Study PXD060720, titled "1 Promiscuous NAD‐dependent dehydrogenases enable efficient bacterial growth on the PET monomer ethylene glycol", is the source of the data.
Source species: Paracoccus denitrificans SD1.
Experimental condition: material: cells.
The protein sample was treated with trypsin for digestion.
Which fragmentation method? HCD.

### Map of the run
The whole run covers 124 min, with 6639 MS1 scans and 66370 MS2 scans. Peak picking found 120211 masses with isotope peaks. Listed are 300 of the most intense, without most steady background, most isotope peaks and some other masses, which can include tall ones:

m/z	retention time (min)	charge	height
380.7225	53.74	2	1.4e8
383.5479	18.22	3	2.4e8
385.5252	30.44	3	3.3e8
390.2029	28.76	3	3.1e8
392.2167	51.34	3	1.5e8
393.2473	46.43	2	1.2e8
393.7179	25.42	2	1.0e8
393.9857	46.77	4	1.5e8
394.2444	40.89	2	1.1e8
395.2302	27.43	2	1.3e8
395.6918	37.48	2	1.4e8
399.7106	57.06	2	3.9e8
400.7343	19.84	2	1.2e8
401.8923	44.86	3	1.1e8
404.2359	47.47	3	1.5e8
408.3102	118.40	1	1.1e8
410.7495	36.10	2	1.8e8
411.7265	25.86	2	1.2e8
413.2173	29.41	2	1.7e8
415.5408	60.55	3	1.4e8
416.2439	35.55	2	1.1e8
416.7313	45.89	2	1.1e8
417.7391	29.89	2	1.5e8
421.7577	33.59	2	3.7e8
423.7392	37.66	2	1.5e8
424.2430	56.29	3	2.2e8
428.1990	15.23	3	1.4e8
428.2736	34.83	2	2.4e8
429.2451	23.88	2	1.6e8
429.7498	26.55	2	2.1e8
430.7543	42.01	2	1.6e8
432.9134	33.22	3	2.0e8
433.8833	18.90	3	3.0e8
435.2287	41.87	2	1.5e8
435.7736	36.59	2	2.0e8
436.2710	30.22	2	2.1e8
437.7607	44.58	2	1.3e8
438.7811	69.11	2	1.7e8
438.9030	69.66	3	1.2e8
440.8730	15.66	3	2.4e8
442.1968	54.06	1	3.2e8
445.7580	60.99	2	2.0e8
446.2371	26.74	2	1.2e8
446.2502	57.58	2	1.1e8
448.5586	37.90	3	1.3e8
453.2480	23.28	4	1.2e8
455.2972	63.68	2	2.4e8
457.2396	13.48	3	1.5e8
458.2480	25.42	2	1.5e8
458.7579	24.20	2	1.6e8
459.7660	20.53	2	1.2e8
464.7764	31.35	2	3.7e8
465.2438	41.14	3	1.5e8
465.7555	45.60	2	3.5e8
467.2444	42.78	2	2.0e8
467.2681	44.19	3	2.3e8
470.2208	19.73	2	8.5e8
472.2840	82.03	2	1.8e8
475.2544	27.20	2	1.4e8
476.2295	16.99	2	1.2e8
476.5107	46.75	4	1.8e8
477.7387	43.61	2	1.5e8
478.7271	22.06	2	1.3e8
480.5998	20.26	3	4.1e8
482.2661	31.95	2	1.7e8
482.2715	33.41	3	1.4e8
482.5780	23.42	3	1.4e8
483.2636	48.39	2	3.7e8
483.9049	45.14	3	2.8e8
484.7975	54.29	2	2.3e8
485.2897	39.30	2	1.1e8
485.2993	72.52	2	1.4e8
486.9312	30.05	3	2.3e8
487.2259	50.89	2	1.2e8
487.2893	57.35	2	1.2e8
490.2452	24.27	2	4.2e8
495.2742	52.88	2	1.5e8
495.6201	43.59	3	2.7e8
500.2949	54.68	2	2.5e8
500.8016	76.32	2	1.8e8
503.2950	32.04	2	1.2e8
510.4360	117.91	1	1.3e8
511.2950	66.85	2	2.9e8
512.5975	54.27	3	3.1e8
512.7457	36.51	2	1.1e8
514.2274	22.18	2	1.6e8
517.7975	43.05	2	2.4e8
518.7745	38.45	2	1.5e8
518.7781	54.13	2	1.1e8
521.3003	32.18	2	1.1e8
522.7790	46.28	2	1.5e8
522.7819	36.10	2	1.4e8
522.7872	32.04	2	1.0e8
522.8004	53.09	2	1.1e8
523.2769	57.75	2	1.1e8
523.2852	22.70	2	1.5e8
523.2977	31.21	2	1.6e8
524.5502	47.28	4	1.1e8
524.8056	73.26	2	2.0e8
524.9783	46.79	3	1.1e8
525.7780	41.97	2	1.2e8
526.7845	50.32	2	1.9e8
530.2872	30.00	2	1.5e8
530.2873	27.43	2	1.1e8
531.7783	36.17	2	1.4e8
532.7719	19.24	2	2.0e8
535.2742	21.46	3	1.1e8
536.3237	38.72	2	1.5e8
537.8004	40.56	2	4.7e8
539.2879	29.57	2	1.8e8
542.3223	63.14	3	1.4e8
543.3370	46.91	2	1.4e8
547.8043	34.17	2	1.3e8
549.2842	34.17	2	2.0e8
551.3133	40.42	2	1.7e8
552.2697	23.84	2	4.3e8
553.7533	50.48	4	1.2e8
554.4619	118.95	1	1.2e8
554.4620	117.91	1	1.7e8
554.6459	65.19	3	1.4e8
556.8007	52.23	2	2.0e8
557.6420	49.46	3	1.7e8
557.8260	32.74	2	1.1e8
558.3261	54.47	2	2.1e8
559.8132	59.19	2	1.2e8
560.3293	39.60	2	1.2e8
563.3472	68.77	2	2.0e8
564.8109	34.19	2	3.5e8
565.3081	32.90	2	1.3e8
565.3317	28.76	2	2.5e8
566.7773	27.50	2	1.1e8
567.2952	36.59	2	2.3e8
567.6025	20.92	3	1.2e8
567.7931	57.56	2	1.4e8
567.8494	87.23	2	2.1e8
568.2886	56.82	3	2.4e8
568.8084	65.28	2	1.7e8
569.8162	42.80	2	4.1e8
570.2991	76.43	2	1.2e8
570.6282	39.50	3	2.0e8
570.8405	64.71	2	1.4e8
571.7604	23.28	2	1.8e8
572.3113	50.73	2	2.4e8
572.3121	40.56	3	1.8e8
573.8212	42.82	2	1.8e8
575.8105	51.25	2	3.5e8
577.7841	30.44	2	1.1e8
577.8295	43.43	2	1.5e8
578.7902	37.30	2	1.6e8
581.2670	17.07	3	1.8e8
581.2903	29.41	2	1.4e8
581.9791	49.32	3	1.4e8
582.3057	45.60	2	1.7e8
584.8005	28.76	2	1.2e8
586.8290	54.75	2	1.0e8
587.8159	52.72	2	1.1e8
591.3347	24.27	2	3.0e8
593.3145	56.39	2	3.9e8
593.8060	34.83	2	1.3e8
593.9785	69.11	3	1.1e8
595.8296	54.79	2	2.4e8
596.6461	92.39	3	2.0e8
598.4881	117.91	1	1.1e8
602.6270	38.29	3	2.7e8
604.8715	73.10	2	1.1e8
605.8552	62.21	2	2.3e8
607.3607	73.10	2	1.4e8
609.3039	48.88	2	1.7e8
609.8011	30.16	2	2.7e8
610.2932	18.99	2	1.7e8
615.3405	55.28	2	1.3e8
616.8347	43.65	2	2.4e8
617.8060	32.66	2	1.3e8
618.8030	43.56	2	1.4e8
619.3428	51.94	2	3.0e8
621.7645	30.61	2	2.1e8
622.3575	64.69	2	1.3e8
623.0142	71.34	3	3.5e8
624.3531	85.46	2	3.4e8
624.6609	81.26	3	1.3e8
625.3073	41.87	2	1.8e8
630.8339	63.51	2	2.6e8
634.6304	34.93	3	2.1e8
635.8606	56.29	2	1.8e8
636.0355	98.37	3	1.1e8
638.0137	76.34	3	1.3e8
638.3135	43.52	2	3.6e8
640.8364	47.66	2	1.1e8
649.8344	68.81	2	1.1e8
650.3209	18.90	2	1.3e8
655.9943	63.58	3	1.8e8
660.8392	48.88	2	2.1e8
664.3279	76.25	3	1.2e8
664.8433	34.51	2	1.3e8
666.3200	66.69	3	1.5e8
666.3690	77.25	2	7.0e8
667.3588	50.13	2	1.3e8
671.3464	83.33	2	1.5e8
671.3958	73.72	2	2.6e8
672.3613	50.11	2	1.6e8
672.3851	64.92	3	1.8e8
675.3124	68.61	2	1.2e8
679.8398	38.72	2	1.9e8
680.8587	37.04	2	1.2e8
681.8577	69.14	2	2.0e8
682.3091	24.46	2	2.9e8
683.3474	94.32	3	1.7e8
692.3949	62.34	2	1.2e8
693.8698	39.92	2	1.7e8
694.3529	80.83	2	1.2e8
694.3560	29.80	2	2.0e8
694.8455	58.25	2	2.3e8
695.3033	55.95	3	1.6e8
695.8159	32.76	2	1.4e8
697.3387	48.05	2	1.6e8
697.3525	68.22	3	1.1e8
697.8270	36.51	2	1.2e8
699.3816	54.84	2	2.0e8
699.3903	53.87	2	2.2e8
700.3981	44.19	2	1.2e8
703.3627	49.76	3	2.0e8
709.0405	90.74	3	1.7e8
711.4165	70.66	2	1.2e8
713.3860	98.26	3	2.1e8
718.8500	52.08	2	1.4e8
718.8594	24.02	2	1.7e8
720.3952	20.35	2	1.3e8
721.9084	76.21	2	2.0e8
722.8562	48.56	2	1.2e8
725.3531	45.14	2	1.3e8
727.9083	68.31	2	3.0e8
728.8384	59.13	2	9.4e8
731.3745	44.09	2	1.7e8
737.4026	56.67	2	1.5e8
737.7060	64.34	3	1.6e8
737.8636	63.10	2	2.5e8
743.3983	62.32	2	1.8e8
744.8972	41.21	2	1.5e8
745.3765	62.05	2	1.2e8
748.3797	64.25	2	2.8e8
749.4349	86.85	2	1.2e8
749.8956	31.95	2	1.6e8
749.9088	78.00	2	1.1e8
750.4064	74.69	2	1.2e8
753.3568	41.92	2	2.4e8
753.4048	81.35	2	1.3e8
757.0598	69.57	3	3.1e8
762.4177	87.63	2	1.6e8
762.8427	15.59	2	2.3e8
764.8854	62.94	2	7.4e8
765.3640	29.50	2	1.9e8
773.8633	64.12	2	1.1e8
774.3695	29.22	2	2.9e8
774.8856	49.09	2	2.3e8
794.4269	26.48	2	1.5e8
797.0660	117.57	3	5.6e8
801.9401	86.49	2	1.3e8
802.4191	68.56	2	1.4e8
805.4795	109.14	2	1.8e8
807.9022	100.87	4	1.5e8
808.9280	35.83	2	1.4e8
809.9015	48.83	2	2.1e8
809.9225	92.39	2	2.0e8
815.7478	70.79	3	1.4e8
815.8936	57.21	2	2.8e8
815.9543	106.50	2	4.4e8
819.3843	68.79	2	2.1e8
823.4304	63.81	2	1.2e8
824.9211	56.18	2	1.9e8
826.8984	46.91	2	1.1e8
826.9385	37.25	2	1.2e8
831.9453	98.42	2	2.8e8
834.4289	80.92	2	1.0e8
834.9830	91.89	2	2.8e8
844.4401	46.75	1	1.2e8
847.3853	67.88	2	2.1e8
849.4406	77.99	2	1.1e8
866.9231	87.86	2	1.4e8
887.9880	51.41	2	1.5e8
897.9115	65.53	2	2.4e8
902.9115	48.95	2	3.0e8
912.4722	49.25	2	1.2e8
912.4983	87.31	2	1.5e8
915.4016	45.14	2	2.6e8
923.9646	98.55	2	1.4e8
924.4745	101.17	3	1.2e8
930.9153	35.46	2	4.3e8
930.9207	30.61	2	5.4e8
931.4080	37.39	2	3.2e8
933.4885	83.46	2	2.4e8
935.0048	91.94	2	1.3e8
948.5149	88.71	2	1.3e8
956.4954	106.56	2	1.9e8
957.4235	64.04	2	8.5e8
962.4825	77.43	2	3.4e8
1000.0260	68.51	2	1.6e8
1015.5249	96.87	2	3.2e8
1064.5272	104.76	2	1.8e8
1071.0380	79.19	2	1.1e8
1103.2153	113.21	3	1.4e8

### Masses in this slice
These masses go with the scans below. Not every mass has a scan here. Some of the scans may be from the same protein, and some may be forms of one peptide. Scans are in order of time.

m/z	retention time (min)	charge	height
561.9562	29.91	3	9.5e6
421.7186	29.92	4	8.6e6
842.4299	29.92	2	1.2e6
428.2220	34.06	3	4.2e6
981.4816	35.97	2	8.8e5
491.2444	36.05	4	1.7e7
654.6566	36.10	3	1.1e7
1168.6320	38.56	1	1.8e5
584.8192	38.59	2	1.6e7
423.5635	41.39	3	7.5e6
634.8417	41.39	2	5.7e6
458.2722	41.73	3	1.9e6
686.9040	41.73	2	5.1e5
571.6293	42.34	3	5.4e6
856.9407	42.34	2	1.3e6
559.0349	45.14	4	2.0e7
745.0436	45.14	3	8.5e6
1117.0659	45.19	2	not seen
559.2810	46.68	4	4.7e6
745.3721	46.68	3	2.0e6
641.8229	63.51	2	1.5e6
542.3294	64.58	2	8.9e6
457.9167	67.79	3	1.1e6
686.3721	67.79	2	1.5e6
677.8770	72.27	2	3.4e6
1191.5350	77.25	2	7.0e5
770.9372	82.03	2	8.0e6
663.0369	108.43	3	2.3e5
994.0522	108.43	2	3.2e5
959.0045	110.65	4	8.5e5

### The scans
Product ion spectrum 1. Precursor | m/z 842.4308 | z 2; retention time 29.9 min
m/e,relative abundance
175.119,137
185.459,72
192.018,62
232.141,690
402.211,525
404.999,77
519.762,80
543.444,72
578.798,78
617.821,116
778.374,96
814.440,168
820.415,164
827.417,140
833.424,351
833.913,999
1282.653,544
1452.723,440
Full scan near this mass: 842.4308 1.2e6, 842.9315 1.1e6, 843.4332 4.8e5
Peptide call: SASRPHSFPAITAEGR
Probability: 0.90
Peak assignments:
  175.119 y1
  232.141 y2
  402.211 b4
  519.762 b10++
  617.821 b12-H2O++
  814.440 y8
  833.424 precursor-H2O++
  833.913 precursor-NH3++
  1282.653 y12
  1452.723 b14

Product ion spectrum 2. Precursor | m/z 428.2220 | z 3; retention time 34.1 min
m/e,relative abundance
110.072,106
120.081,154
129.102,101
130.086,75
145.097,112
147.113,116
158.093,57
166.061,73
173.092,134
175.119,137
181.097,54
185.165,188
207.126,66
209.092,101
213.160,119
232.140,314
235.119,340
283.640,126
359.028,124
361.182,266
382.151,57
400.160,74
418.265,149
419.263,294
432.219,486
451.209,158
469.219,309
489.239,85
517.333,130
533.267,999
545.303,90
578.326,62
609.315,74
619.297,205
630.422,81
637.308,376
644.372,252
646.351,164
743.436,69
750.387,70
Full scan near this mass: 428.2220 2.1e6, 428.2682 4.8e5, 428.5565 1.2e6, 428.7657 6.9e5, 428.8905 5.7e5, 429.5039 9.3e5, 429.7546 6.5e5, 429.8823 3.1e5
Peptide call: PHSFPAITAEGR
Probability: 0.99
Peak assignments:
  110.072 imm. H
  120.081 imm. F
  145.097 TA-CO internal
  158.093 y1-NH3
  173.092 TA internal
  175.119 y1
  181.097 y3++
  207.126 a2
  232.140 y2
  235.119 b2
  283.640 b5++
  361.182 y3
  432.219 y4
  451.209 b4-H2O
  469.219 b4
  533.267 y5
  609.315 a6
  619.297 b6-H2O
  637.308 b6
  646.351 y6
  750.387 b7

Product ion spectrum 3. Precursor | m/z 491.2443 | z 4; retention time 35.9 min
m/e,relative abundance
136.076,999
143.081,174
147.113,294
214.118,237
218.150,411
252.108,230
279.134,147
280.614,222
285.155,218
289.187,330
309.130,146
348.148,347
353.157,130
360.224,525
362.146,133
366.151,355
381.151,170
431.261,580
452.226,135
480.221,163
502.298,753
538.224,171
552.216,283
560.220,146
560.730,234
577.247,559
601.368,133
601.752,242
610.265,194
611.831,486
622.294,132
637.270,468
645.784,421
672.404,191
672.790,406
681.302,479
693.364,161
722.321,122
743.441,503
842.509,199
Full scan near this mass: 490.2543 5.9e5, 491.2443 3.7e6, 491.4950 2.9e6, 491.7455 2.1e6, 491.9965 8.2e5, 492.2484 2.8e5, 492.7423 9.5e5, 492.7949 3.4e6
Peptide call: GGHGGPNYGADHVAAVAAAAAK
Probability: 0.99
Peak assignments:
  136.076 imm. Y
  143.081 AA internal
  147.113 y1
  214.118 AAA internal
  218.150 y2
  252.108 b3
  280.614 b7-NH3++
  285.155 AAAA internal
  289.187 y3
  309.130 b4
  360.224 y4
  362.146 b8-NH3++
  366.151 b5
  381.151 GADH internal
  431.261 y5
  502.298 y6
  552.216 b12-NH3++
  560.220 b7-NH3
  560.730 b12++
  577.247 b7
  601.368 y7
  601.752 b13-NH3++
  610.265 b13++
  611.831 y14++
  637.270 b14-NH3++
  645.784 b14++
  672.404 y8
  672.790 b15-NH3++
  681.302 b15++
  693.364 y15++
  722.321 b16-NH3++
  743.441 y9
  842.509 y10

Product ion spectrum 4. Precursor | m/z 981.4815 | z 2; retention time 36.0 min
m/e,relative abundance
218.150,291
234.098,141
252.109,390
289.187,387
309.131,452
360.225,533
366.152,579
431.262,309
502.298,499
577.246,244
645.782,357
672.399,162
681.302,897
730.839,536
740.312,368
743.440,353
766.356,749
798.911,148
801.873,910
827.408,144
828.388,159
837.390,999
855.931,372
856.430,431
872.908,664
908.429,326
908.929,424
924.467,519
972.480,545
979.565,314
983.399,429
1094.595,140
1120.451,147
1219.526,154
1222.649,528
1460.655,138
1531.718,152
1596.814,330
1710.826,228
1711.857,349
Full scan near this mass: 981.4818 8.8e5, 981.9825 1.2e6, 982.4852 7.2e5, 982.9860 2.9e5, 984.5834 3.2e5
Same neutral mass as scan 3, at another charge and at about the same time. Recurring here: scan 3's b15++, y2, y3, y4, y5, y6, y8 and y9.
Peptide call: GGHGGPNYGADHVAAVAAAAAK
Probability: 0.99
Peak assignments:
  218.150 y2
  234.098 b3-H2O
  252.109 b3
  289.187 y3
  309.131 b4
  360.225 y4
  366.152 b5
  431.262 y5
  502.298 y6
  577.246 b7
  645.782 b14++
  672.399 y8
  681.302 b15++
  730.839 b16++
  740.312 b8
  743.440 y9
  766.356 b17++
  798.911 y17++
  801.873 b18++
  828.388 b19-H2O++
  837.390 b19++
  855.931 y19++
  856.430 y19++ isotope
  872.908 b20++
  908.429 b21++
  908.929 b21++ isotope
  924.467 y20++
  972.480 precursor-H2O++
  979.565 y11
  983.399 b11
  1094.595 y12
  1120.451 b12
  1219.526 b13
  1222.649 y14
  1460.655 b16
  1531.718 b17
  1596.814 y17

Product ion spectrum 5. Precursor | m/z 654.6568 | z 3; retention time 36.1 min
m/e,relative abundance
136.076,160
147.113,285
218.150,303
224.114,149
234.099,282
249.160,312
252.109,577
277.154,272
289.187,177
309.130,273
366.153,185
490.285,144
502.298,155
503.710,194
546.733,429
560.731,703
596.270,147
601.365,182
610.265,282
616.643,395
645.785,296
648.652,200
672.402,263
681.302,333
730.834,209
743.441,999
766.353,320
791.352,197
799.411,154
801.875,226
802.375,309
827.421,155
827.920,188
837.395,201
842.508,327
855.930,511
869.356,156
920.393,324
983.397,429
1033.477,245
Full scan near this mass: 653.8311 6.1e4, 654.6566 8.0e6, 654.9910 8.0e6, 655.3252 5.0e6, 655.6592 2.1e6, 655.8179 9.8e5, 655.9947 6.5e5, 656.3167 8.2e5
The same neutral mass as scan 4, in a different charge state and at about the same time. The peaks in common include scan 4's b18++, b19++, y2, y3, y6, y8, y9 and y19++.
Peptide call: GGHGGPNYGADHVAAVAAAAAK
Probability: 0.99
Peak assignments:
  136.076 imm. Y
  147.113 y1
  218.150 y2
  224.114 a3
  234.099 b3-H2O
  252.109 b3
  289.187 y3
  309.130 b4
  366.153 b5
  490.285 y11++
  502.298 y6
  560.731 b12++
  601.365 y7
  610.265 b13++
  616.643 y20+++
  645.785 b14++
  648.652 precursor-H2O+++
  672.402 y8
  681.302 b15++
  730.834 b16++
  743.441 y9
  766.353 b17++
  801.875 b18++
  802.375 b18++ isotope
  827.421 y18++
  827.920 y18++ isotope
  837.395 b19++
  842.508 y10
  855.930 y19++
  983.397 b11

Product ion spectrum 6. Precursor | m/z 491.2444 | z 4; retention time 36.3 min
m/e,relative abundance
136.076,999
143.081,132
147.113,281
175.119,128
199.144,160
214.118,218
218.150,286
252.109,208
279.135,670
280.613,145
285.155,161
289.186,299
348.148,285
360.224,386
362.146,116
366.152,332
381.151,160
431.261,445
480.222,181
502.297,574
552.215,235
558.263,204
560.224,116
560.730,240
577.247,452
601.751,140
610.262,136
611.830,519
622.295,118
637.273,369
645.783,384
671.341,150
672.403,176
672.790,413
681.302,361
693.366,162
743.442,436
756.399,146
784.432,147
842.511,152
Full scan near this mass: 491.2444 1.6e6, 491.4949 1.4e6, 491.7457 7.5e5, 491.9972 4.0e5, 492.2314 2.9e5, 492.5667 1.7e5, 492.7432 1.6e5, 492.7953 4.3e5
Same neutral mass as scan 4, in a different charge state and at about the same time. The peaks in common include scan 4's b15++, y2, y3, y4, y5, y6, y8 and y9.
Peptide call: GGHGGPNYGADHVAAVAAAAAK
Probability: 0.99
Peak assignments:
  136.076 imm. Y
  143.081 AA internal
  147.113 y1
  214.118 AAA internal
  218.150 y2
  252.109 b3
  280.613 b7-NH3++
  285.155 AAAA internal
  289.186 y3
  360.224 y4
  362.146 b8-NH3++
  366.152 b5
  381.151 GADH internal
  431.261 y5
  502.297 y6
  552.215 b12-NH3++
  560.224 b7-NH3
  560.730 b12++
  577.247 b7
  601.751 b13-NH3++
  610.262 b13++
  611.830 y14++
  637.273 b14-NH3++
  645.783 b14++
  672.403 y8
  672.790 b15-NH3++
  681.302 b15++
  693.366 y15++
  743.442 y9
  842.511 y10

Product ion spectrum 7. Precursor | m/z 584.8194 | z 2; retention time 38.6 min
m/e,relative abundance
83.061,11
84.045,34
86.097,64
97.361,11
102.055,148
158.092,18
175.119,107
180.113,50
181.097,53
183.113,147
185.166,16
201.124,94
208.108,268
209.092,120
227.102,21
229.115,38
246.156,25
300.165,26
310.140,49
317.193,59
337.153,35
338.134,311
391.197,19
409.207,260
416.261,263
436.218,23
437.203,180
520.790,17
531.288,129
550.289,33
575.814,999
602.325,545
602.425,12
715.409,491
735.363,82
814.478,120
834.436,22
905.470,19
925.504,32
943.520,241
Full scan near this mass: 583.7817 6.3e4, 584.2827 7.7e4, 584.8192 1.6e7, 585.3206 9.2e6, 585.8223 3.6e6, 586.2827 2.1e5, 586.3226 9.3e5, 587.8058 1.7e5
Peptide call: QPEVIADVAAR
Probability: 0.99
Peak assignments:
  84.045 imm. E-H2O
  86.097 imm. L/I
  102.055 imm. E
  158.092 y1-NH3
  175.119 y1
  208.108 b2-H2O
  209.092 b2-NH3
  227.102 PE internal
  246.156 y2
  300.165 y3-NH3
  317.193 y3
  337.153 b3-H2O
  338.134 b3-NH3
  416.261 y4
  436.218 b4-H2O
  437.203 b4-NH3
  520.790 y10++
  531.288 y5
  550.289 b5-NH3
  575.814 precursor-H2O++
  602.325 y6
  715.409 y7
  735.363 b7-H2O
  814.478 y8
  834.436 b8-H2O
  905.470 b9-H2O
  925.504 y9-H2O
  943.520 y9

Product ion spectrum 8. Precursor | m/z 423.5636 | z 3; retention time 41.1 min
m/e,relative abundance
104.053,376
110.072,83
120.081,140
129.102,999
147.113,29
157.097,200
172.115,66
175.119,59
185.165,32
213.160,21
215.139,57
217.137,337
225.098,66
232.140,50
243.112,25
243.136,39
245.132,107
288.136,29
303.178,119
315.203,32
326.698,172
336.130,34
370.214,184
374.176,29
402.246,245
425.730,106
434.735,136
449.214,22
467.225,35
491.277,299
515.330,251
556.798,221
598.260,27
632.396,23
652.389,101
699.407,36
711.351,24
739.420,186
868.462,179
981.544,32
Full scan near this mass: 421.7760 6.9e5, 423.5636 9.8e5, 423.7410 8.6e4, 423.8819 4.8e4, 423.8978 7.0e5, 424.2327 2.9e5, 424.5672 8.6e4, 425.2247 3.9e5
Peptide call: GVMLESHLVAGR
Probability: 0.99
Peak assignments:
  104.053 imm. M
  110.072 imm. H
  129.102 a2
  157.097 b2
  175.119 y1
  185.165 LV-CO internal
  213.160 LV internal
  215.139 LE-CO internal
  217.137 ML-CO internal
  225.098 SH internal
  232.140 y2
  243.136 LE internal
  245.132 ML internal
  288.136 b3
  303.178 y3
  326.698 y6++
  370.214 y7++
  374.176 MLE internal
  402.246 y4
  425.730 y8-H2O++
  434.735 y8++
  467.225 LESH internal
  491.277 y9++
  515.330 y5
  556.798 y10++
  652.389 y6
  739.420 y7
  868.462 y8
  981.544 y9

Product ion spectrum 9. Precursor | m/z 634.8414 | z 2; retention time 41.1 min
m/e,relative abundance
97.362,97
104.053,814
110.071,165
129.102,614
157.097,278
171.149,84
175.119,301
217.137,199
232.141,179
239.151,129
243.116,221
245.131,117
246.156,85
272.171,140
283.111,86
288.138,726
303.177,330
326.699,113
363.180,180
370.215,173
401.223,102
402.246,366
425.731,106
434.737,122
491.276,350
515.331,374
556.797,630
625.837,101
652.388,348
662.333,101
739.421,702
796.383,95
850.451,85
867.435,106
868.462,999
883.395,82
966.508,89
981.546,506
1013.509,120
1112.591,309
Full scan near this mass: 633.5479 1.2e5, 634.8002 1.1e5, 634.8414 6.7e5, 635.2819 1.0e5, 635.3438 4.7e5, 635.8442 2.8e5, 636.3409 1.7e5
The same neutral mass as scan 8, at another charge and at about the same time. Shared peaks include scan 8's y6++, y7, y7++, y8, y8++, y9, y9++ and y10++.
Peptide call: GVMLESHLVAGR
Probability: 0.99
Peak assignments:
  104.053 imm. M
  110.071 imm. H
  129.102 a2
  157.097 b2
  175.119 y1
  217.137 ML-CO internal
  232.141 y2
  245.131 ML internal
  288.138 b3
  303.177 y3
  326.699 y6++
  370.215 y7++
  401.223 b4
  402.246 y4
  425.731 y8-H2O++
  434.737 y8++
  491.276 y9++
  515.331 y5
  556.797 y10++
  625.837 precursor-H2O++
  652.388 y6
  739.421 y7
  850.451 y8-H2O
  867.435 b8
  868.462 y8
  966.508 b9
  981.546 y9
  1112.591 y10

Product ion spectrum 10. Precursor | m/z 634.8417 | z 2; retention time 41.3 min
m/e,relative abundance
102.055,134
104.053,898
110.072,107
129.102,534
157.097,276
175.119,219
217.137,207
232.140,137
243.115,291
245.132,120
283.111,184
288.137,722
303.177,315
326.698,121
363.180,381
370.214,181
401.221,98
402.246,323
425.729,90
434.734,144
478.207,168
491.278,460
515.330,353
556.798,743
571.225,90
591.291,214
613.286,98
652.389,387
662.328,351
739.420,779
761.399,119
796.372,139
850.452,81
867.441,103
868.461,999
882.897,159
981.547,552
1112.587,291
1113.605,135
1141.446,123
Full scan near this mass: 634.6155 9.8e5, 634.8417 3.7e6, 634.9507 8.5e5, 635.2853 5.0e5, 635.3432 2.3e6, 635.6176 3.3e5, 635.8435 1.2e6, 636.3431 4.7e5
The same neutral mass as scan 8, at another charge and at about the same time. Recurring here: scan 8's y6++, y7, y7++, y8, y8++, y9, y9++ and y10++.
Peptide call: GVMLESHLVAGR
Probability: 0.99
Peak assignments:
  102.055 imm. E
  104.053 imm. M
  110.072 imm. H
  129.102 a2
  157.097 b2
  175.119 y1
  217.137 ML-CO internal
  232.140 y2
  245.132 ML internal
  288.137 b3
  303.177 y3
  326.698 y6++
  370.214 y7++
  401.221 b4
  402.246 y4
  425.729 y8-H2O++
  434.734 y8++
  491.278 y9++
  515.330 y5
  556.798 y10++
  652.389 y6
  739.420 y7
  850.452 y8-H2O
  867.441 b8
  868.461 y8
  981.547 y9
  1112.587 y10

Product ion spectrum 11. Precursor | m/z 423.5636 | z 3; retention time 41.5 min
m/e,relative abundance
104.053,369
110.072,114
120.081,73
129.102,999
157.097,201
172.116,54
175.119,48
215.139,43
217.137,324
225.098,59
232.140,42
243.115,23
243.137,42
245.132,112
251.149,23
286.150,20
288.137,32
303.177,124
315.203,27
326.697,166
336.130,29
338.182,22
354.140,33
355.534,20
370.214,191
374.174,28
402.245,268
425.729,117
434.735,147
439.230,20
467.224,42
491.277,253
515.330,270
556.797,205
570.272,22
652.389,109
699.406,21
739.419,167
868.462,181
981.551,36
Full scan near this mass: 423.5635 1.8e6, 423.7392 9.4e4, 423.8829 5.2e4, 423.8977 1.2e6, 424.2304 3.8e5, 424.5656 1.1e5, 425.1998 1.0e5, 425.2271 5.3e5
Same precursor as scan 8 and at about the same time. Recurring here: that scan's y6++, y7, y7++, y8, y8++, y9, y9++ and y10++.
Peptide call: GVMLESHLVAGR
Probability: 0.99
Peak assignments:
  104.053 imm. M
  110.072 imm. H
  129.102 a2
  157.097 b2
  175.119 y1
  217.137 ML-CO internal
  225.098 SH internal
  232.140 y2
  245.132 ML internal
  251.149 HL internal
  286.150 y3-NH3
  288.137 b3
  303.177 y3
  326.697 y6++
  336.130 ESH-H2O internal
  338.182 SHL internal
  354.140 ESH internal
  370.214 y7++
  374.174 MLE internal
  402.245 y4
  425.729 y8-H2O++
  434.735 y8++
  467.224 LESH internal
  491.277 y9++
  515.330 y5
  556.797 y10++
  652.389 y6
  739.419 y7
  868.462 y8
  981.551 y9

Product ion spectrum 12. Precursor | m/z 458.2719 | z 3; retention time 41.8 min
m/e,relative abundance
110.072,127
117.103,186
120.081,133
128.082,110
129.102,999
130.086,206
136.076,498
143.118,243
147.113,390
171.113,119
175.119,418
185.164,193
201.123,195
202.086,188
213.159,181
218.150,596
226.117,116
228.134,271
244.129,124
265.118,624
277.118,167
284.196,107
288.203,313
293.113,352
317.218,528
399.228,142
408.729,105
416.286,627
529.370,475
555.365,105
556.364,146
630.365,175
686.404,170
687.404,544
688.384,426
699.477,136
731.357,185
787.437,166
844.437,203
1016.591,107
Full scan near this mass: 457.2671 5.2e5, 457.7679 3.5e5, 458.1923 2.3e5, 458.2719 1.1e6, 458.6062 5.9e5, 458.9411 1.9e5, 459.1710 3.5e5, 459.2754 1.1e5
Peptide call: IDKETSGLLVVAK
Probability: 0.99
Peak assignments:
  129.102 y1-H2O
  130.086 y1-NH3
  147.113 y1
  201.123 a2
  218.150 y2
  284.196 GLL internal
  317.218 y3
  416.286 y4
  529.370 y5
  630.365 y12++
  699.477 y7
  731.357 b7
  844.437 b8
  1016.591 y10

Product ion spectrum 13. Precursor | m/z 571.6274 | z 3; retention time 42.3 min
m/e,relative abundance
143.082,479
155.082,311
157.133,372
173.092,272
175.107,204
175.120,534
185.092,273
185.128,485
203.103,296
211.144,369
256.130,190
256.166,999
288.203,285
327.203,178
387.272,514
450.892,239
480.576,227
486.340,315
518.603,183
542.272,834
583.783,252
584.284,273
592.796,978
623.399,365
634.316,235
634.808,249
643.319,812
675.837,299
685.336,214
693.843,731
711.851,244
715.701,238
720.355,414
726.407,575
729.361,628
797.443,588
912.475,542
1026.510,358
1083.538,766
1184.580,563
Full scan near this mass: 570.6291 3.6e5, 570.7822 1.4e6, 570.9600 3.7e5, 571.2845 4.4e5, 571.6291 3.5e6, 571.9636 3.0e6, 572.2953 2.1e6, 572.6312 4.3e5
Peptide call: AAIATTTGNDACHVVLR
Probability: 0.90
Peak assignments:
  143.082 b2
  155.082 AT-H2O internal
  157.133 AI-CO internal
  173.092 AT internal
  175.107 TT-CO internal
  175.120 y1
  185.092 TT-H2O internal
  185.128 AI internal
  203.103 TT internal
  256.166 b3
  288.203 y2
  327.203 b4
  387.272 y3
  486.340 y4
  542.272 y10++
  584.284 y11-NH3++
  592.796 y11++
  623.399 y5
  634.316 y12-H2O++
  634.808 y12-NH3++
  643.319 y12++
  685.336 y13-NH3++
  693.843 y13++
  720.355 y14-H2O++
  726.407 y6
  729.361 y14++
  797.443 y7
  912.475 y8
  1026.510 y9
  1083.538 y10
  1184.580 y11

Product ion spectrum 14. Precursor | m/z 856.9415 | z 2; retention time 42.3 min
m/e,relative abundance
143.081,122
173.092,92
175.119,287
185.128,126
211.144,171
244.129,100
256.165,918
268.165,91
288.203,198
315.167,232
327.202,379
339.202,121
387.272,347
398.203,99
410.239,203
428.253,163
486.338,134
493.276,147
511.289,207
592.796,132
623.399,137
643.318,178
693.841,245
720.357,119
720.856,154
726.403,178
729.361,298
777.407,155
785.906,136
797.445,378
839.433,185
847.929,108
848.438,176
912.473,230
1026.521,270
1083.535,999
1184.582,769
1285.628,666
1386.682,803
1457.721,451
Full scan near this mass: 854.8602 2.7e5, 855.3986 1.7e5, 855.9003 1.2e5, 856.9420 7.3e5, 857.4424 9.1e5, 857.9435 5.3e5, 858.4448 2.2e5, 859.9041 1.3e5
Same neutral mass as scan 13, in a different charge state and at about the same time. The peaks in common include scan 13's y8, y9, y10, y11, y11++, y12++, y13++ and y14++.
Peptide call: AAIATTTGNDACHVVLR
Probability: 0.90
Peak assignments:
  143.081 b2
  173.092 AT internal
  175.119 y1
  185.128 AI internal
  256.165 b3
  288.203 y2
  327.202 b4
  387.272 y3
  410.239 b5-H2O
  428.253 b5
  486.338 y4
  511.289 b6-H2O
  592.796 y11++
  623.399 y5
  643.318 y12++
  693.841 y13++
  720.357 y14-H2O++
  720.856 y14-NH3++
  726.403 y6
  729.361 y14++
  785.906 y15++
  797.445 y7
  847.929 precursor-H2O++
  848.438 precursor-NH3++
  912.473 y8
  1026.521 y9
  1083.535 y10
  1184.582 y11
  1285.628 y12
  1386.682 y13
  1457.721 y14

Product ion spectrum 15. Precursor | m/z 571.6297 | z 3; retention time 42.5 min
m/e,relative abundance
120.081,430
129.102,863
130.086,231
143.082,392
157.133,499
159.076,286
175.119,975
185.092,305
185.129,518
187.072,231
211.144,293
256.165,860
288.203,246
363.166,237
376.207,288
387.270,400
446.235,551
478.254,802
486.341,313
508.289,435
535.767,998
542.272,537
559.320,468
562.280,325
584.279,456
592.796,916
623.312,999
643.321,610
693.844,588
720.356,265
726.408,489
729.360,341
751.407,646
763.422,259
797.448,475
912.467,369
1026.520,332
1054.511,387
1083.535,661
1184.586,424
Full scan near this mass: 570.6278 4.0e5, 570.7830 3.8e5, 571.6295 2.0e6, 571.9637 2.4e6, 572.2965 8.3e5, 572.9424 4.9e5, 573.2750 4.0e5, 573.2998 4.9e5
Same neutral mass as scan 14, at another charge and at about the same time. The peaks in common include that scan's y8, y9, y10, y11, y11++, y12++, y13++ and y14++.
Peptide call: AAIATTTGNDACHVVLR
Probability: 0.90
Peak assignments:
  143.082 b2
  157.133 AI-CO internal
  159.076 TG internal
  175.119 y1
  185.129 AI internal
  187.072 DA internal
  256.165 b3
  288.203 y2
  387.270 y3
  486.341 y4
  542.272 y10++
  584.279 y11-NH3++
  592.796 y11++
  643.321 y12++
  693.844 y13++
  720.356 y14-H2O++
  726.408 y6
  729.360 y14++
  797.448 y7
  912.467 y8
  1026.520 y9
  1083.535 y10
  1184.586 y11

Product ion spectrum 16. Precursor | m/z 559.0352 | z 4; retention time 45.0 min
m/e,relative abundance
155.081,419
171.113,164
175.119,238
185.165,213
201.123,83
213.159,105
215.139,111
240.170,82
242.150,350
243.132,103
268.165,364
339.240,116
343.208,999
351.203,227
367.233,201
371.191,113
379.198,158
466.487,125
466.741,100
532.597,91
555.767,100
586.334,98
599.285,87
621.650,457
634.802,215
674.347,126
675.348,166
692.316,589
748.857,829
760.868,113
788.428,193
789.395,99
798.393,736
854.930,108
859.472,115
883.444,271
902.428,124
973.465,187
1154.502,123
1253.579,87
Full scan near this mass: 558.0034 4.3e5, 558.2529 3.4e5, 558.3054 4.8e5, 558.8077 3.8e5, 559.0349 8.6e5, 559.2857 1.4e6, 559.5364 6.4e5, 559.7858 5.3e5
Peptide call: AGIEPGIVIDASHANSDKDPAR
Probability: 0.99
Peak assignments:
  155.081 PG internal
  171.113 GI internal
  175.119 y1
  185.165 IV-CO internal
  213.159 IV internal
  215.139 IE-CO internal
  242.150 b3
  243.132 IE internal
  268.165 PGI internal
  343.208 y3
  367.233 PGIV internal
  371.191 b4
  532.597 y15+++
  555.767 y10++
  586.334 y5
  599.285 y11++
  621.650 y18+++
  634.802 y12++
  692.316 y13++
  748.857 y14++
  798.393 y15++
  854.930 y16++
  883.444 y17++
  902.428 y8
  973.465 y9

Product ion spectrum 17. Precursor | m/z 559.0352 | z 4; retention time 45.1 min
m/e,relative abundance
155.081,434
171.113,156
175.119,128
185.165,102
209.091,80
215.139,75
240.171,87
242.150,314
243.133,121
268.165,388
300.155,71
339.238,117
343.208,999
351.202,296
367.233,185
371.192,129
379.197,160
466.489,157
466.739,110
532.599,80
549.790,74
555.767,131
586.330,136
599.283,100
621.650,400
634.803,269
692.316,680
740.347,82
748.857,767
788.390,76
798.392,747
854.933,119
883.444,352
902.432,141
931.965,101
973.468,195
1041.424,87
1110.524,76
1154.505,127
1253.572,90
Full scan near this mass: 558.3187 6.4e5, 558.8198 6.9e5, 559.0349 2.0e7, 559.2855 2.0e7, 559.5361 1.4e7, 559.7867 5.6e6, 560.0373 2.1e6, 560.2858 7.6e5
Same precursor as scan 16 and at about the same time. Shared peaks include scan 16's y12++, y13++, y14++, y15++, y15+++, y16++, y17++ and y18+++.
Peptide call: AGIEPGIVIDASHANSDKDPAR
Probability: 0.99
Peak assignments:
  155.081 PG internal
  171.113 GI internal
  175.119 y1
  215.139 IE-CO internal
  242.150 b3
  243.133 IE internal
  268.165 PGI internal
  300.155 GIE internal
  343.208 y3
  367.233 PGIV internal
  371.192 b4
  532.599 y15+++
  555.767 y10++
  586.330 y5
  599.283 y11++
  621.650 y18+++
  634.803 y12++
  692.316 y13++
  740.347 y14-NH3++
  748.857 y14++
  788.390 y7
  798.392 y15++
  854.933 y16++
  883.444 y17++
  902.432 y8
  931.965 y18++
  973.468 y9
  1110.524 y10

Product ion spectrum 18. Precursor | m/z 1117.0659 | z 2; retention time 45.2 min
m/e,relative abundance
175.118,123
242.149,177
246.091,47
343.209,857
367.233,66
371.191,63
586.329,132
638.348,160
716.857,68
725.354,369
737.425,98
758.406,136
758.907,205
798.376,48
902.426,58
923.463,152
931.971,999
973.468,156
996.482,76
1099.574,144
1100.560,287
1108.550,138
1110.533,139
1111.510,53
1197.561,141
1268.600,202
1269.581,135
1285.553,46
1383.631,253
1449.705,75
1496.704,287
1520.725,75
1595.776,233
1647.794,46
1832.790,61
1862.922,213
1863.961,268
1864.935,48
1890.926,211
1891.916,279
The same neutral mass as scan 16, in a different charge state and at about the same time. Shared peaks include that scan's b3, b4, y1, y3, y5, y8, y9 and y15++.
Peptide call: AGIEPGIVIDASHANSDKDPAR
Probability: 0.99
Peak assignments:
  175.118 y1
  242.149 b3
  343.209 y3
  367.233 PGIV internal
  371.191 b4
  586.329 y5
  638.348 b7
  737.425 b8
  798.376 y15++
  902.426 y8
  923.463 y18-NH3++
  931.971 y18++
  973.468 y9
  996.482 y19++
  1108.550 precursor-NH3++
  1110.533 y10
  1197.561 y11
  1268.600 y12
  1383.631 y13
  1496.704 y14
  1595.776 y15
  1647.794 b17
  1862.922 y18
  1890.926 b19
  1891.916 b19 isotope

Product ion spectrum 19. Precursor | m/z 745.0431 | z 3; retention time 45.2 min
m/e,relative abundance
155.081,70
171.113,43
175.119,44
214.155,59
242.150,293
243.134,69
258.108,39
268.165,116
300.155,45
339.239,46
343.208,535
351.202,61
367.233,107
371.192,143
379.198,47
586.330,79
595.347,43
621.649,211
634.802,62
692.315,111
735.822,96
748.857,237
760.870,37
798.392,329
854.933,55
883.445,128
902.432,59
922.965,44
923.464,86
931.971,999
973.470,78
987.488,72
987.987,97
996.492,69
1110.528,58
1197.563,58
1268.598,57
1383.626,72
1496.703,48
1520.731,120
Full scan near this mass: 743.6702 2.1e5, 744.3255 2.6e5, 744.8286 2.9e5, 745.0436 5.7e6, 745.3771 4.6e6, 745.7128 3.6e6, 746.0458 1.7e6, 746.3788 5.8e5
Same neutral mass as scan 16, at another charge and at about the same time. Shared peaks include that scan's y8, y9, y12++, y13++, y14++, y15++, y16++ and y17++.
Peptide call: AGIEPGIVIDASHANSDKDPAR
Probability: 0.99
Peak assignments:
  155.081 PG internal
  171.113 GI internal
  175.119 y1
  214.155 a3
  242.150 b3
  243.134 IE internal
  268.165 PGI internal
  300.155 GIE internal
  343.208 y3
  367.233 PGIV internal
  371.192 b4
  586.330 y5
  595.347 PGIVID internal
  634.802 y12++
  692.315 y13++
  748.857 y14++
  798.392 y15++
  854.933 y16++
  883.445 y17++
  902.432 y8
  922.965 y18-H2O++
  923.464 y18-NH3++
  931.971 y18++
  973.470 y9
  987.488 y19-H2O++
  987.987 y19-NH3++
  996.492 y19++
  1110.528 y10
  1197.563 y11
  1268.598 y12
  1383.626 y13
  1496.703 y14

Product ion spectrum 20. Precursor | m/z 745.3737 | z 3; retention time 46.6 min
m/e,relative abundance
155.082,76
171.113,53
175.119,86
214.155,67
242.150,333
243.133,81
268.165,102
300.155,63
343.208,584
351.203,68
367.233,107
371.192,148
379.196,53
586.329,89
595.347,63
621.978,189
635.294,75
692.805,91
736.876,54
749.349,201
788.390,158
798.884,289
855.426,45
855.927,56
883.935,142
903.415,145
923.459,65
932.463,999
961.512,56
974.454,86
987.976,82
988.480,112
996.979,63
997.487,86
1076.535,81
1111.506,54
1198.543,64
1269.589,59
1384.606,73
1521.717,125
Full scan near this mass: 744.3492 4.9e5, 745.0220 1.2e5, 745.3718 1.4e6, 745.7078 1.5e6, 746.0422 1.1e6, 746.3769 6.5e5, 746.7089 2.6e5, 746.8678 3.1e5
Relative to scan 18, the neutral mass is about 0.98 Da heavier. Shared peaks include that scan's b3, b4, y1, y3 and y5. Shifted by that mass: that scan's y8 to 903.415, y9 to 974.454, y10 to 1111.506, y11 to 1198.543, y12 to 1269.589.
Peptide call: AGIEPGIVIDASHAN(deam)SDKDPAR
Probability: 0.99
Peak assignments:
  155.082 PG internal
  171.113 GI internal
  175.119 y1
  214.155 a3
  242.150 b3
  243.133 IE internal
  268.165 PGI internal
  300.155 GIE internal
  343.208 y3
  367.233 PGIV internal
  371.192 b4
  586.329 y5
  595.347 PGIVID internal
  635.294 y12++
  692.805 y13++
  749.349 y14++
  788.390 y7
  798.884 y15++
  855.426 y16++
  855.927 y16++ isotope
  883.935 y17++
  903.415 y8
  923.459 y18-H2O++
  932.463 y18++
  974.454 y9
  987.976 y19-H2O++
  988.480 y19-H2O++ isotope
  996.979 y19++
  997.487 y19++ isotope
  1111.506 y10
  1198.543 y11
  1269.589 y12
  1384.606 y13

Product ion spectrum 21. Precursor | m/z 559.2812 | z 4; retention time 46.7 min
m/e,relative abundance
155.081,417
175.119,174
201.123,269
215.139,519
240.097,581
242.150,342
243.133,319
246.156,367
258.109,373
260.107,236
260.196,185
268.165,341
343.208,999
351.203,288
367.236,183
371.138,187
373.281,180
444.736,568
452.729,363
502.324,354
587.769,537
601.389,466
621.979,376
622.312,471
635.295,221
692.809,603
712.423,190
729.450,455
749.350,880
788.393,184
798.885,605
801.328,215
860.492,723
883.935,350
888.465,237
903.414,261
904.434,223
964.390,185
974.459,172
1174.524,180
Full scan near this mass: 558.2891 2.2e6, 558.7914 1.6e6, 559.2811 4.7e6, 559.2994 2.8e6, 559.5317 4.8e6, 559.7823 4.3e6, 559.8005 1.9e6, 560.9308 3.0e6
The same neutral mass as scan 20, at another charge and at about the same time. Shared peaks include scan 20's y7, y8, y9, y12++, y13++, y14++, y15++ and y17++.
Peptide call: AGIEPGIVIDASHAN(deam)SDKDPAR
Probability: 0.98
Peak assignments:
  175.119 y1
  242.150 b3
  246.156 y2
  268.165 PGI internal
  343.208 y3
  367.236 PGIV internal
  621.979 y18+++
  622.312 y18+++ isotope
  635.295 y12++
  692.809 y13++
  749.350 y14++
  788.393 y7
  798.885 y15++
  883.935 y17++
  903.414 y8
  974.459 y9

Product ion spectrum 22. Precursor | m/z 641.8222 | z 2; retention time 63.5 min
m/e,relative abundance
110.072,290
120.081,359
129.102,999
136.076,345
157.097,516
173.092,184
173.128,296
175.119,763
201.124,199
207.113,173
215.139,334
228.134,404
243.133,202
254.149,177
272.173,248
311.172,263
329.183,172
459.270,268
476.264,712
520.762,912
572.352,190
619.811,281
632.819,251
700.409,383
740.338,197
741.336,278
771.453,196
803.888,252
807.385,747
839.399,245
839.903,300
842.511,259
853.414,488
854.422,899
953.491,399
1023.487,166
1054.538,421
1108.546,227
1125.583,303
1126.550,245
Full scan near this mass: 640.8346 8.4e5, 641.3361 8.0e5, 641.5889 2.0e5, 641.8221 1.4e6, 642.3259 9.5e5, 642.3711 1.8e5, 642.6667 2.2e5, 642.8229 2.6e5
Peptide call: KKYEEEVVCR
Probability: 0.60
Other candidates: something else [0.40]
Peak assignments:
  136.076 imm. Y
  175.119 y1
  476.264 y4
  632.819 precursor-H2O++
  807.385 b6
  1108.546 b9

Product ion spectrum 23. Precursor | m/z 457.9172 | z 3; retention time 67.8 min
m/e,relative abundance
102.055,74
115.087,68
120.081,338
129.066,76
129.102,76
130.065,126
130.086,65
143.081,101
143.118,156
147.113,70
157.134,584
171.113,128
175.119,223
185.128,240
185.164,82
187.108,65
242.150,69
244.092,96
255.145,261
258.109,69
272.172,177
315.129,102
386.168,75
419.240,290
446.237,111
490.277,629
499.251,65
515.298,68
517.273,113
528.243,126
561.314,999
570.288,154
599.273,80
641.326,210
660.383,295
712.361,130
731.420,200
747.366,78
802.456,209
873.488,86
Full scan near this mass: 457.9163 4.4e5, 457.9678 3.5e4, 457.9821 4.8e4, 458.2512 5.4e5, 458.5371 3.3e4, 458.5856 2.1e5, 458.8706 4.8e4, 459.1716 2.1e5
Peptide call: ALGADAAAAVAAFPR
Probability: 0.99
Peak assignments:
  115.087 AA-CO internal
  120.081 imm. F
  129.066 GA internal
  143.081 AA internal
  143.118 LG-CO internal
  157.134 a2
  171.113 LG internal
  175.119 y1
  185.128 b2
  242.150 b3
  244.092 GAD internal
  255.145 y2-NH3
  258.109 ADA internal
  272.172 y2
  315.129 GADA internal
  419.240 y3
  490.277 y4
  499.251 b6
  561.314 y5
  570.288 b7
  641.326 b8
  660.383 y6
  712.361 b9
  731.420 y7
  802.456 y8
  873.488 y9

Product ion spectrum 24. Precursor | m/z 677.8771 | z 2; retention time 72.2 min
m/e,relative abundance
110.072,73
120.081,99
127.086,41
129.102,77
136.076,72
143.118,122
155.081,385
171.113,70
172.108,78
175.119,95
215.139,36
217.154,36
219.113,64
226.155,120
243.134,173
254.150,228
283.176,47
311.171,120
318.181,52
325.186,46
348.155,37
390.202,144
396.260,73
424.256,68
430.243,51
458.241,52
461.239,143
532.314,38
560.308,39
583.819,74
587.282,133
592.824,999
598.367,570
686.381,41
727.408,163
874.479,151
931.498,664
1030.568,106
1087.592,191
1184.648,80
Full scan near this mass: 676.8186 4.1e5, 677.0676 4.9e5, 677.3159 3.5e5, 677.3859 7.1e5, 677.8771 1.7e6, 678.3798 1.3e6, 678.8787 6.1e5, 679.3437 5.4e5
Peptide call: GLPGVGFEPGGVLR
Probability: 0.99
Peak assignments:
  120.081 imm. F
  127.086 PG-CO internal
  143.118 a2
  155.081 PG internal
  171.113 b2
  175.119 y1
  254.150 PGV internal
  311.171 PGVG internal
  325.186 b4
  396.260 a5
  424.256 b5
  458.241 PGVGF internal
  583.819 y12-H2O++
  587.282 PGVGFE internal
  592.824 y12++
  598.367 y6
  727.408 y7
  874.479 y8
  931.498 y9
  1030.568 y10
  1087.592 y11
  1184.648 y12

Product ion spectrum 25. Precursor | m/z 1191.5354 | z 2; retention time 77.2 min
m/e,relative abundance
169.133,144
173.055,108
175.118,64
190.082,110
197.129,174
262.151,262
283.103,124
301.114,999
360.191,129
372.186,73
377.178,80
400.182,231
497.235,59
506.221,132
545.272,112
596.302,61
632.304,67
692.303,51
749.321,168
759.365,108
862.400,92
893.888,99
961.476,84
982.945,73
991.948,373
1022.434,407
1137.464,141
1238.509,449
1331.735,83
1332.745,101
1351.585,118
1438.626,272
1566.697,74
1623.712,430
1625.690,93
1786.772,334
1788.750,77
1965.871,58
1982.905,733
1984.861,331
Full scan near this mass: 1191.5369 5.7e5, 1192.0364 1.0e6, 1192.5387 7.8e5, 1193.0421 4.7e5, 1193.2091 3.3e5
Peptide call: DGQVPVYGQSITDGCLGWEDSR
Probability: 0.90
Peak assignments:
  169.133 VP-CO internal
  173.055 b2
  175.118 y1
  197.129 VP internal
  262.151 y2
  283.103 b3-H2O
  301.114 b3
  360.191 PVY internal
  372.186 a4
  377.178 y3
  400.182 b4
  497.235 b5
  506.221 y4
  545.272 PVYGQ internal
  596.302 b6
  632.304 PVYGQS internal
  692.303 y5
  749.321 y6
  759.365 b7
  862.400 y7
  893.888 y16++
  982.945 y18-H2O++
  991.948 y18++
  1022.434 y9
  1137.464 y10
  1238.509 y11
  1351.585 y12
  1438.626 y13
  1566.697 y14
  1623.712 y15
  1786.772 y16
  1965.871 y18-NH3
  1982.905 y18

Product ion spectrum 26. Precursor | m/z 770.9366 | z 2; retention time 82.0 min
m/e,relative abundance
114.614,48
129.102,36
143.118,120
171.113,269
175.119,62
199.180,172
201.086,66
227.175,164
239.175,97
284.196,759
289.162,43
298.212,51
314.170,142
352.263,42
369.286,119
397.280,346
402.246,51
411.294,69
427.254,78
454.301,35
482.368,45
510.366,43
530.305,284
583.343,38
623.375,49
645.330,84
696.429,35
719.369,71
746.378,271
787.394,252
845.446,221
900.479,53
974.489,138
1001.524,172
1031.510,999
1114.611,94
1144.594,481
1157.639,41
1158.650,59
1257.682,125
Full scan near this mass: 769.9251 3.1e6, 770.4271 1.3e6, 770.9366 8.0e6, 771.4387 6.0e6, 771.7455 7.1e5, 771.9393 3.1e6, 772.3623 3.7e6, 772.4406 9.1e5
Peptide call: AEILITIPEGLSER
Probability: 0.90
Peak assignments:
  175.119 y1
  201.086 b2
  314.170 b3
  427.254 b4
  623.375 b6-H2O
  787.394 y7
  900.479 y8
  1001.524 y9
  1114.611 y10

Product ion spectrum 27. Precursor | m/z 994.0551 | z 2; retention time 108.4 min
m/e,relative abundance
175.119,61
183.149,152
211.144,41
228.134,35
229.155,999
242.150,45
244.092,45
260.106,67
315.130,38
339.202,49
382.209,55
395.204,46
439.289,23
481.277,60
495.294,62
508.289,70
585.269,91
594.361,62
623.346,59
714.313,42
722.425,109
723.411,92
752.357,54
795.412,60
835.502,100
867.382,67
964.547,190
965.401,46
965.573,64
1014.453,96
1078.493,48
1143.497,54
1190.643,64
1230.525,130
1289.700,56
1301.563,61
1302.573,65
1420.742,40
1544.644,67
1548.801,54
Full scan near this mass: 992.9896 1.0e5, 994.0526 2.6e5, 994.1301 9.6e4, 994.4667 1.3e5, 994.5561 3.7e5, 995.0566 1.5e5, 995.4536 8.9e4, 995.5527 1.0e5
Peptide call: AGLPGVQVIEPEVMQPIPL
Probability: 0.90
Peak assignments:
  211.144 y2-H2O
  228.134 VQ internal
  229.155 y2
  242.150 b3
  260.106 MQ internal
  339.202 b4
  382.209 PGVQ internal
  439.289 y4
  481.277 PGVQV internal
  495.294 b6
  585.269 PEVMQ internal
  594.361 PGVQVI internal
  623.346 b7
  722.425 b8
  835.502 b9
  964.547 b10
  1190.643 b12
  1289.700 b13
  1420.742 b14
  1548.801 b15

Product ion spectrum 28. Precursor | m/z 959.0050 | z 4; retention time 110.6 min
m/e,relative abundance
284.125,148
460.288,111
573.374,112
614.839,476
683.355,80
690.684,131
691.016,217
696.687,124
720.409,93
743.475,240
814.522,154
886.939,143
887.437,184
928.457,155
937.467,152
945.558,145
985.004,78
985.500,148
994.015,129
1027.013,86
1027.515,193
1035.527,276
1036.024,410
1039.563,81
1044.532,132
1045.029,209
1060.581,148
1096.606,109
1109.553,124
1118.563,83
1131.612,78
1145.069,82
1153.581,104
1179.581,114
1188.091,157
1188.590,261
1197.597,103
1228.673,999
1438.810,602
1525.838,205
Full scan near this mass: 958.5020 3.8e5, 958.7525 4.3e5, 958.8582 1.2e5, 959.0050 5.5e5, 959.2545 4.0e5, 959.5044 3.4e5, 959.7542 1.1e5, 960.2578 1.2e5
Peptide call: QALHAAELGFEHPVSGQTLTFASPLPADMAGLLATLR at M+2
Probability: 0.90
Peak assignments:
  284.125 PAD internal
  460.288 y4
  573.374 y5
  614.839 y12++
  696.687 b20+++
  743.475 y7
  814.522 y8
  886.939 b17++
  887.437 b17++ isotope
  928.457 b18-H2O++
  937.467 b18++
  945.558 y9
  985.004 b19-H2O++
  985.500 b19-NH3++
  994.015 b19++
  1035.527 b20-H2O++
  1036.024 b20-NH3++
  1044.532 b20++
  1045.029 b20++ isotope
  1060.581 y10
  1109.553 b21-NH3++
  1131.612 y11
  1145.069 b22-NH3++
  1153.581 b22++
  1188.091 b23-H2O++
  1188.590 b23-NH3++
  1228.673 y12
  1438.810 y14
  1525.838 y15

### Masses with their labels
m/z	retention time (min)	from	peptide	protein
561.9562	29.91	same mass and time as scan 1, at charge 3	SASRPHSFPAITAEGR	Phospho-2-dehydro-3-deoxyheptonate aldolase (A1BBF8)
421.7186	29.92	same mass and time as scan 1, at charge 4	SASRPHSFPAITAEGR	Phospho-2-dehydro-3-deoxyheptonate aldolase (A1BBF8)
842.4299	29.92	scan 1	SASRPHSFPAITAEGR	Phospho-2-dehydro-3-deoxyheptonate aldolase (A1BBF8)
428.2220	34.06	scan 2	PHSFPAITAEGR	Phospho-2-dehydro-3-deoxyheptonate aldolase (A1BBF8)
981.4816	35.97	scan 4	GGHGGPNYGADHVAAVAAAAAK	Phospho-2-dehydro-3-deoxyheptonate aldolase (A1BBF8)
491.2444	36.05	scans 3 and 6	GGHGGPNYGADHVAAVAAAAAK	Phospho-2-dehydro-3-deoxyheptonate aldolase (A1BBF8)
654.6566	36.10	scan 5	GGHGGPNYGADHVAAVAAAAAK	Phospho-2-dehydro-3-deoxyheptonate aldolase (A1BBF8)
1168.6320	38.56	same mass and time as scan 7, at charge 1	QPEVIADVAAR	Phospho-2-dehydro-3-deoxyheptonate aldolase (A1BBF8)
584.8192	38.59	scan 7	QPEVIADVAAR	Phospho-2-dehydro-3-deoxyheptonate aldolase (A1BBF8)
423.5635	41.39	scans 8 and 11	GVMLESHLVAGR	Phospho-2-dehydro-3-deoxyheptonate aldolase (A1BBF8)
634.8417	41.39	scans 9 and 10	GVMLESHLVAGR	Phospho-2-dehydro-3-deoxyheptonate aldolase (A1BBF8)
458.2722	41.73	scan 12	IDKETSGLLVVAK	Ribosomal large subunit pseudouridine synthase D (A1B463)
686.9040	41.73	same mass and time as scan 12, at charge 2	IDKETSGLLVVAK	Ribosomal large subunit pseudouridine synthase D (A1B463)
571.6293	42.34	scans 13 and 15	AAIATTTGNDACHVVLR	Phospho-2-dehydro-3-deoxyheptonate aldolase (A1BBF8)
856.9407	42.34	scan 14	AAIATTTGNDACHVVLR	Phospho-2-dehydro-3-deoxyheptonate aldolase (A1BBF8)
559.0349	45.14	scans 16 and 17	AGIEPGIVIDASHANSDKDPAR	Phospho-2-dehydro-3-deoxyheptonate aldolase (A1BBF8)
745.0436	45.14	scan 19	AGIEPGIVIDASHANSDKDPAR	Phospho-2-dehydro-3-deoxyheptonate aldolase (A1BBF8)
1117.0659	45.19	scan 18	AGIEPGIVIDASHANSDKDPAR	Phospho-2-dehydro-3-deoxyheptonate aldolase (A1BBF8)
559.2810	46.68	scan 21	AGIEPGIVIDASHAN(deam)SDKDPAR	Phospho-2-dehydro-3-deoxyheptonate aldolase (A1BBF8)
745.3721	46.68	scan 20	AGIEPGIVIDASHAN(deam)SDKDPAR	Phospho-2-dehydro-3-deoxyheptonate aldolase (A1BBF8)
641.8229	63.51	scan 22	KKYEEEVVCR (uncertain)	-
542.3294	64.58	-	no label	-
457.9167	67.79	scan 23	ALGADAAAAVAAFPR	Ribosomal large subunit pseudouridine synthase D (A1B463)
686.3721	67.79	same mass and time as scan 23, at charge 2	ALGADAAAAVAAFPR	Ribosomal large subunit pseudouridine synthase D (A1B463)
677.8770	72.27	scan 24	GLPGVGFEPGGVLR	Ribosomal large subunit pseudouridine synthase D (A1B463)
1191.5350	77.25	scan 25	DGQVPVYGQSITDGCLGWEDSR	Phospho-2-dehydro-3-deoxyheptonate aldolase (A1BBF8)
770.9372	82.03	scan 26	AEILITIPEGLSER	Ribosomal large subunit pseudouridine synthase D (A1B463)
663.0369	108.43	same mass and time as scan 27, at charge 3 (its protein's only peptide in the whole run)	AGLPGVQVIEPEVMQPIPL	Pden_0574 (rests on one peptide)
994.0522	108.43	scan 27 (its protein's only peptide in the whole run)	AGLPGVQVIEPEVMQPIPL	Pden_0574 (rests on one peptide)
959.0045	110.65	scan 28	QALHAAELGFEHPVSGQTLTFASPLPADMAGLLATLR at M+2	Ribosomal large subunit pseudouridine synthase D (A1B463)

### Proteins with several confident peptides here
- Scans 1, 2, 3, 4, 5, 6, 7, 8, 9, 10, 11, 13, 14, 15, 16, 17, 18, 19, 20, 21 and 25: 8 peptides of Phospho-2-dehydro-3-deoxyheptonate aldolase (Pden_4791, A1BBF8). These scans cover residues 215-302, 312-323 and 328-349 of its 367 residues.
- Scans 12, 23, 24, 26 and 28: 5 peptides of Ribosomal large subunit pseudouridine synthase D (Pden_2215, A1B463). These scans cover residues 2-15, 140-152, 190-203 and 286-337 of its 341 residues.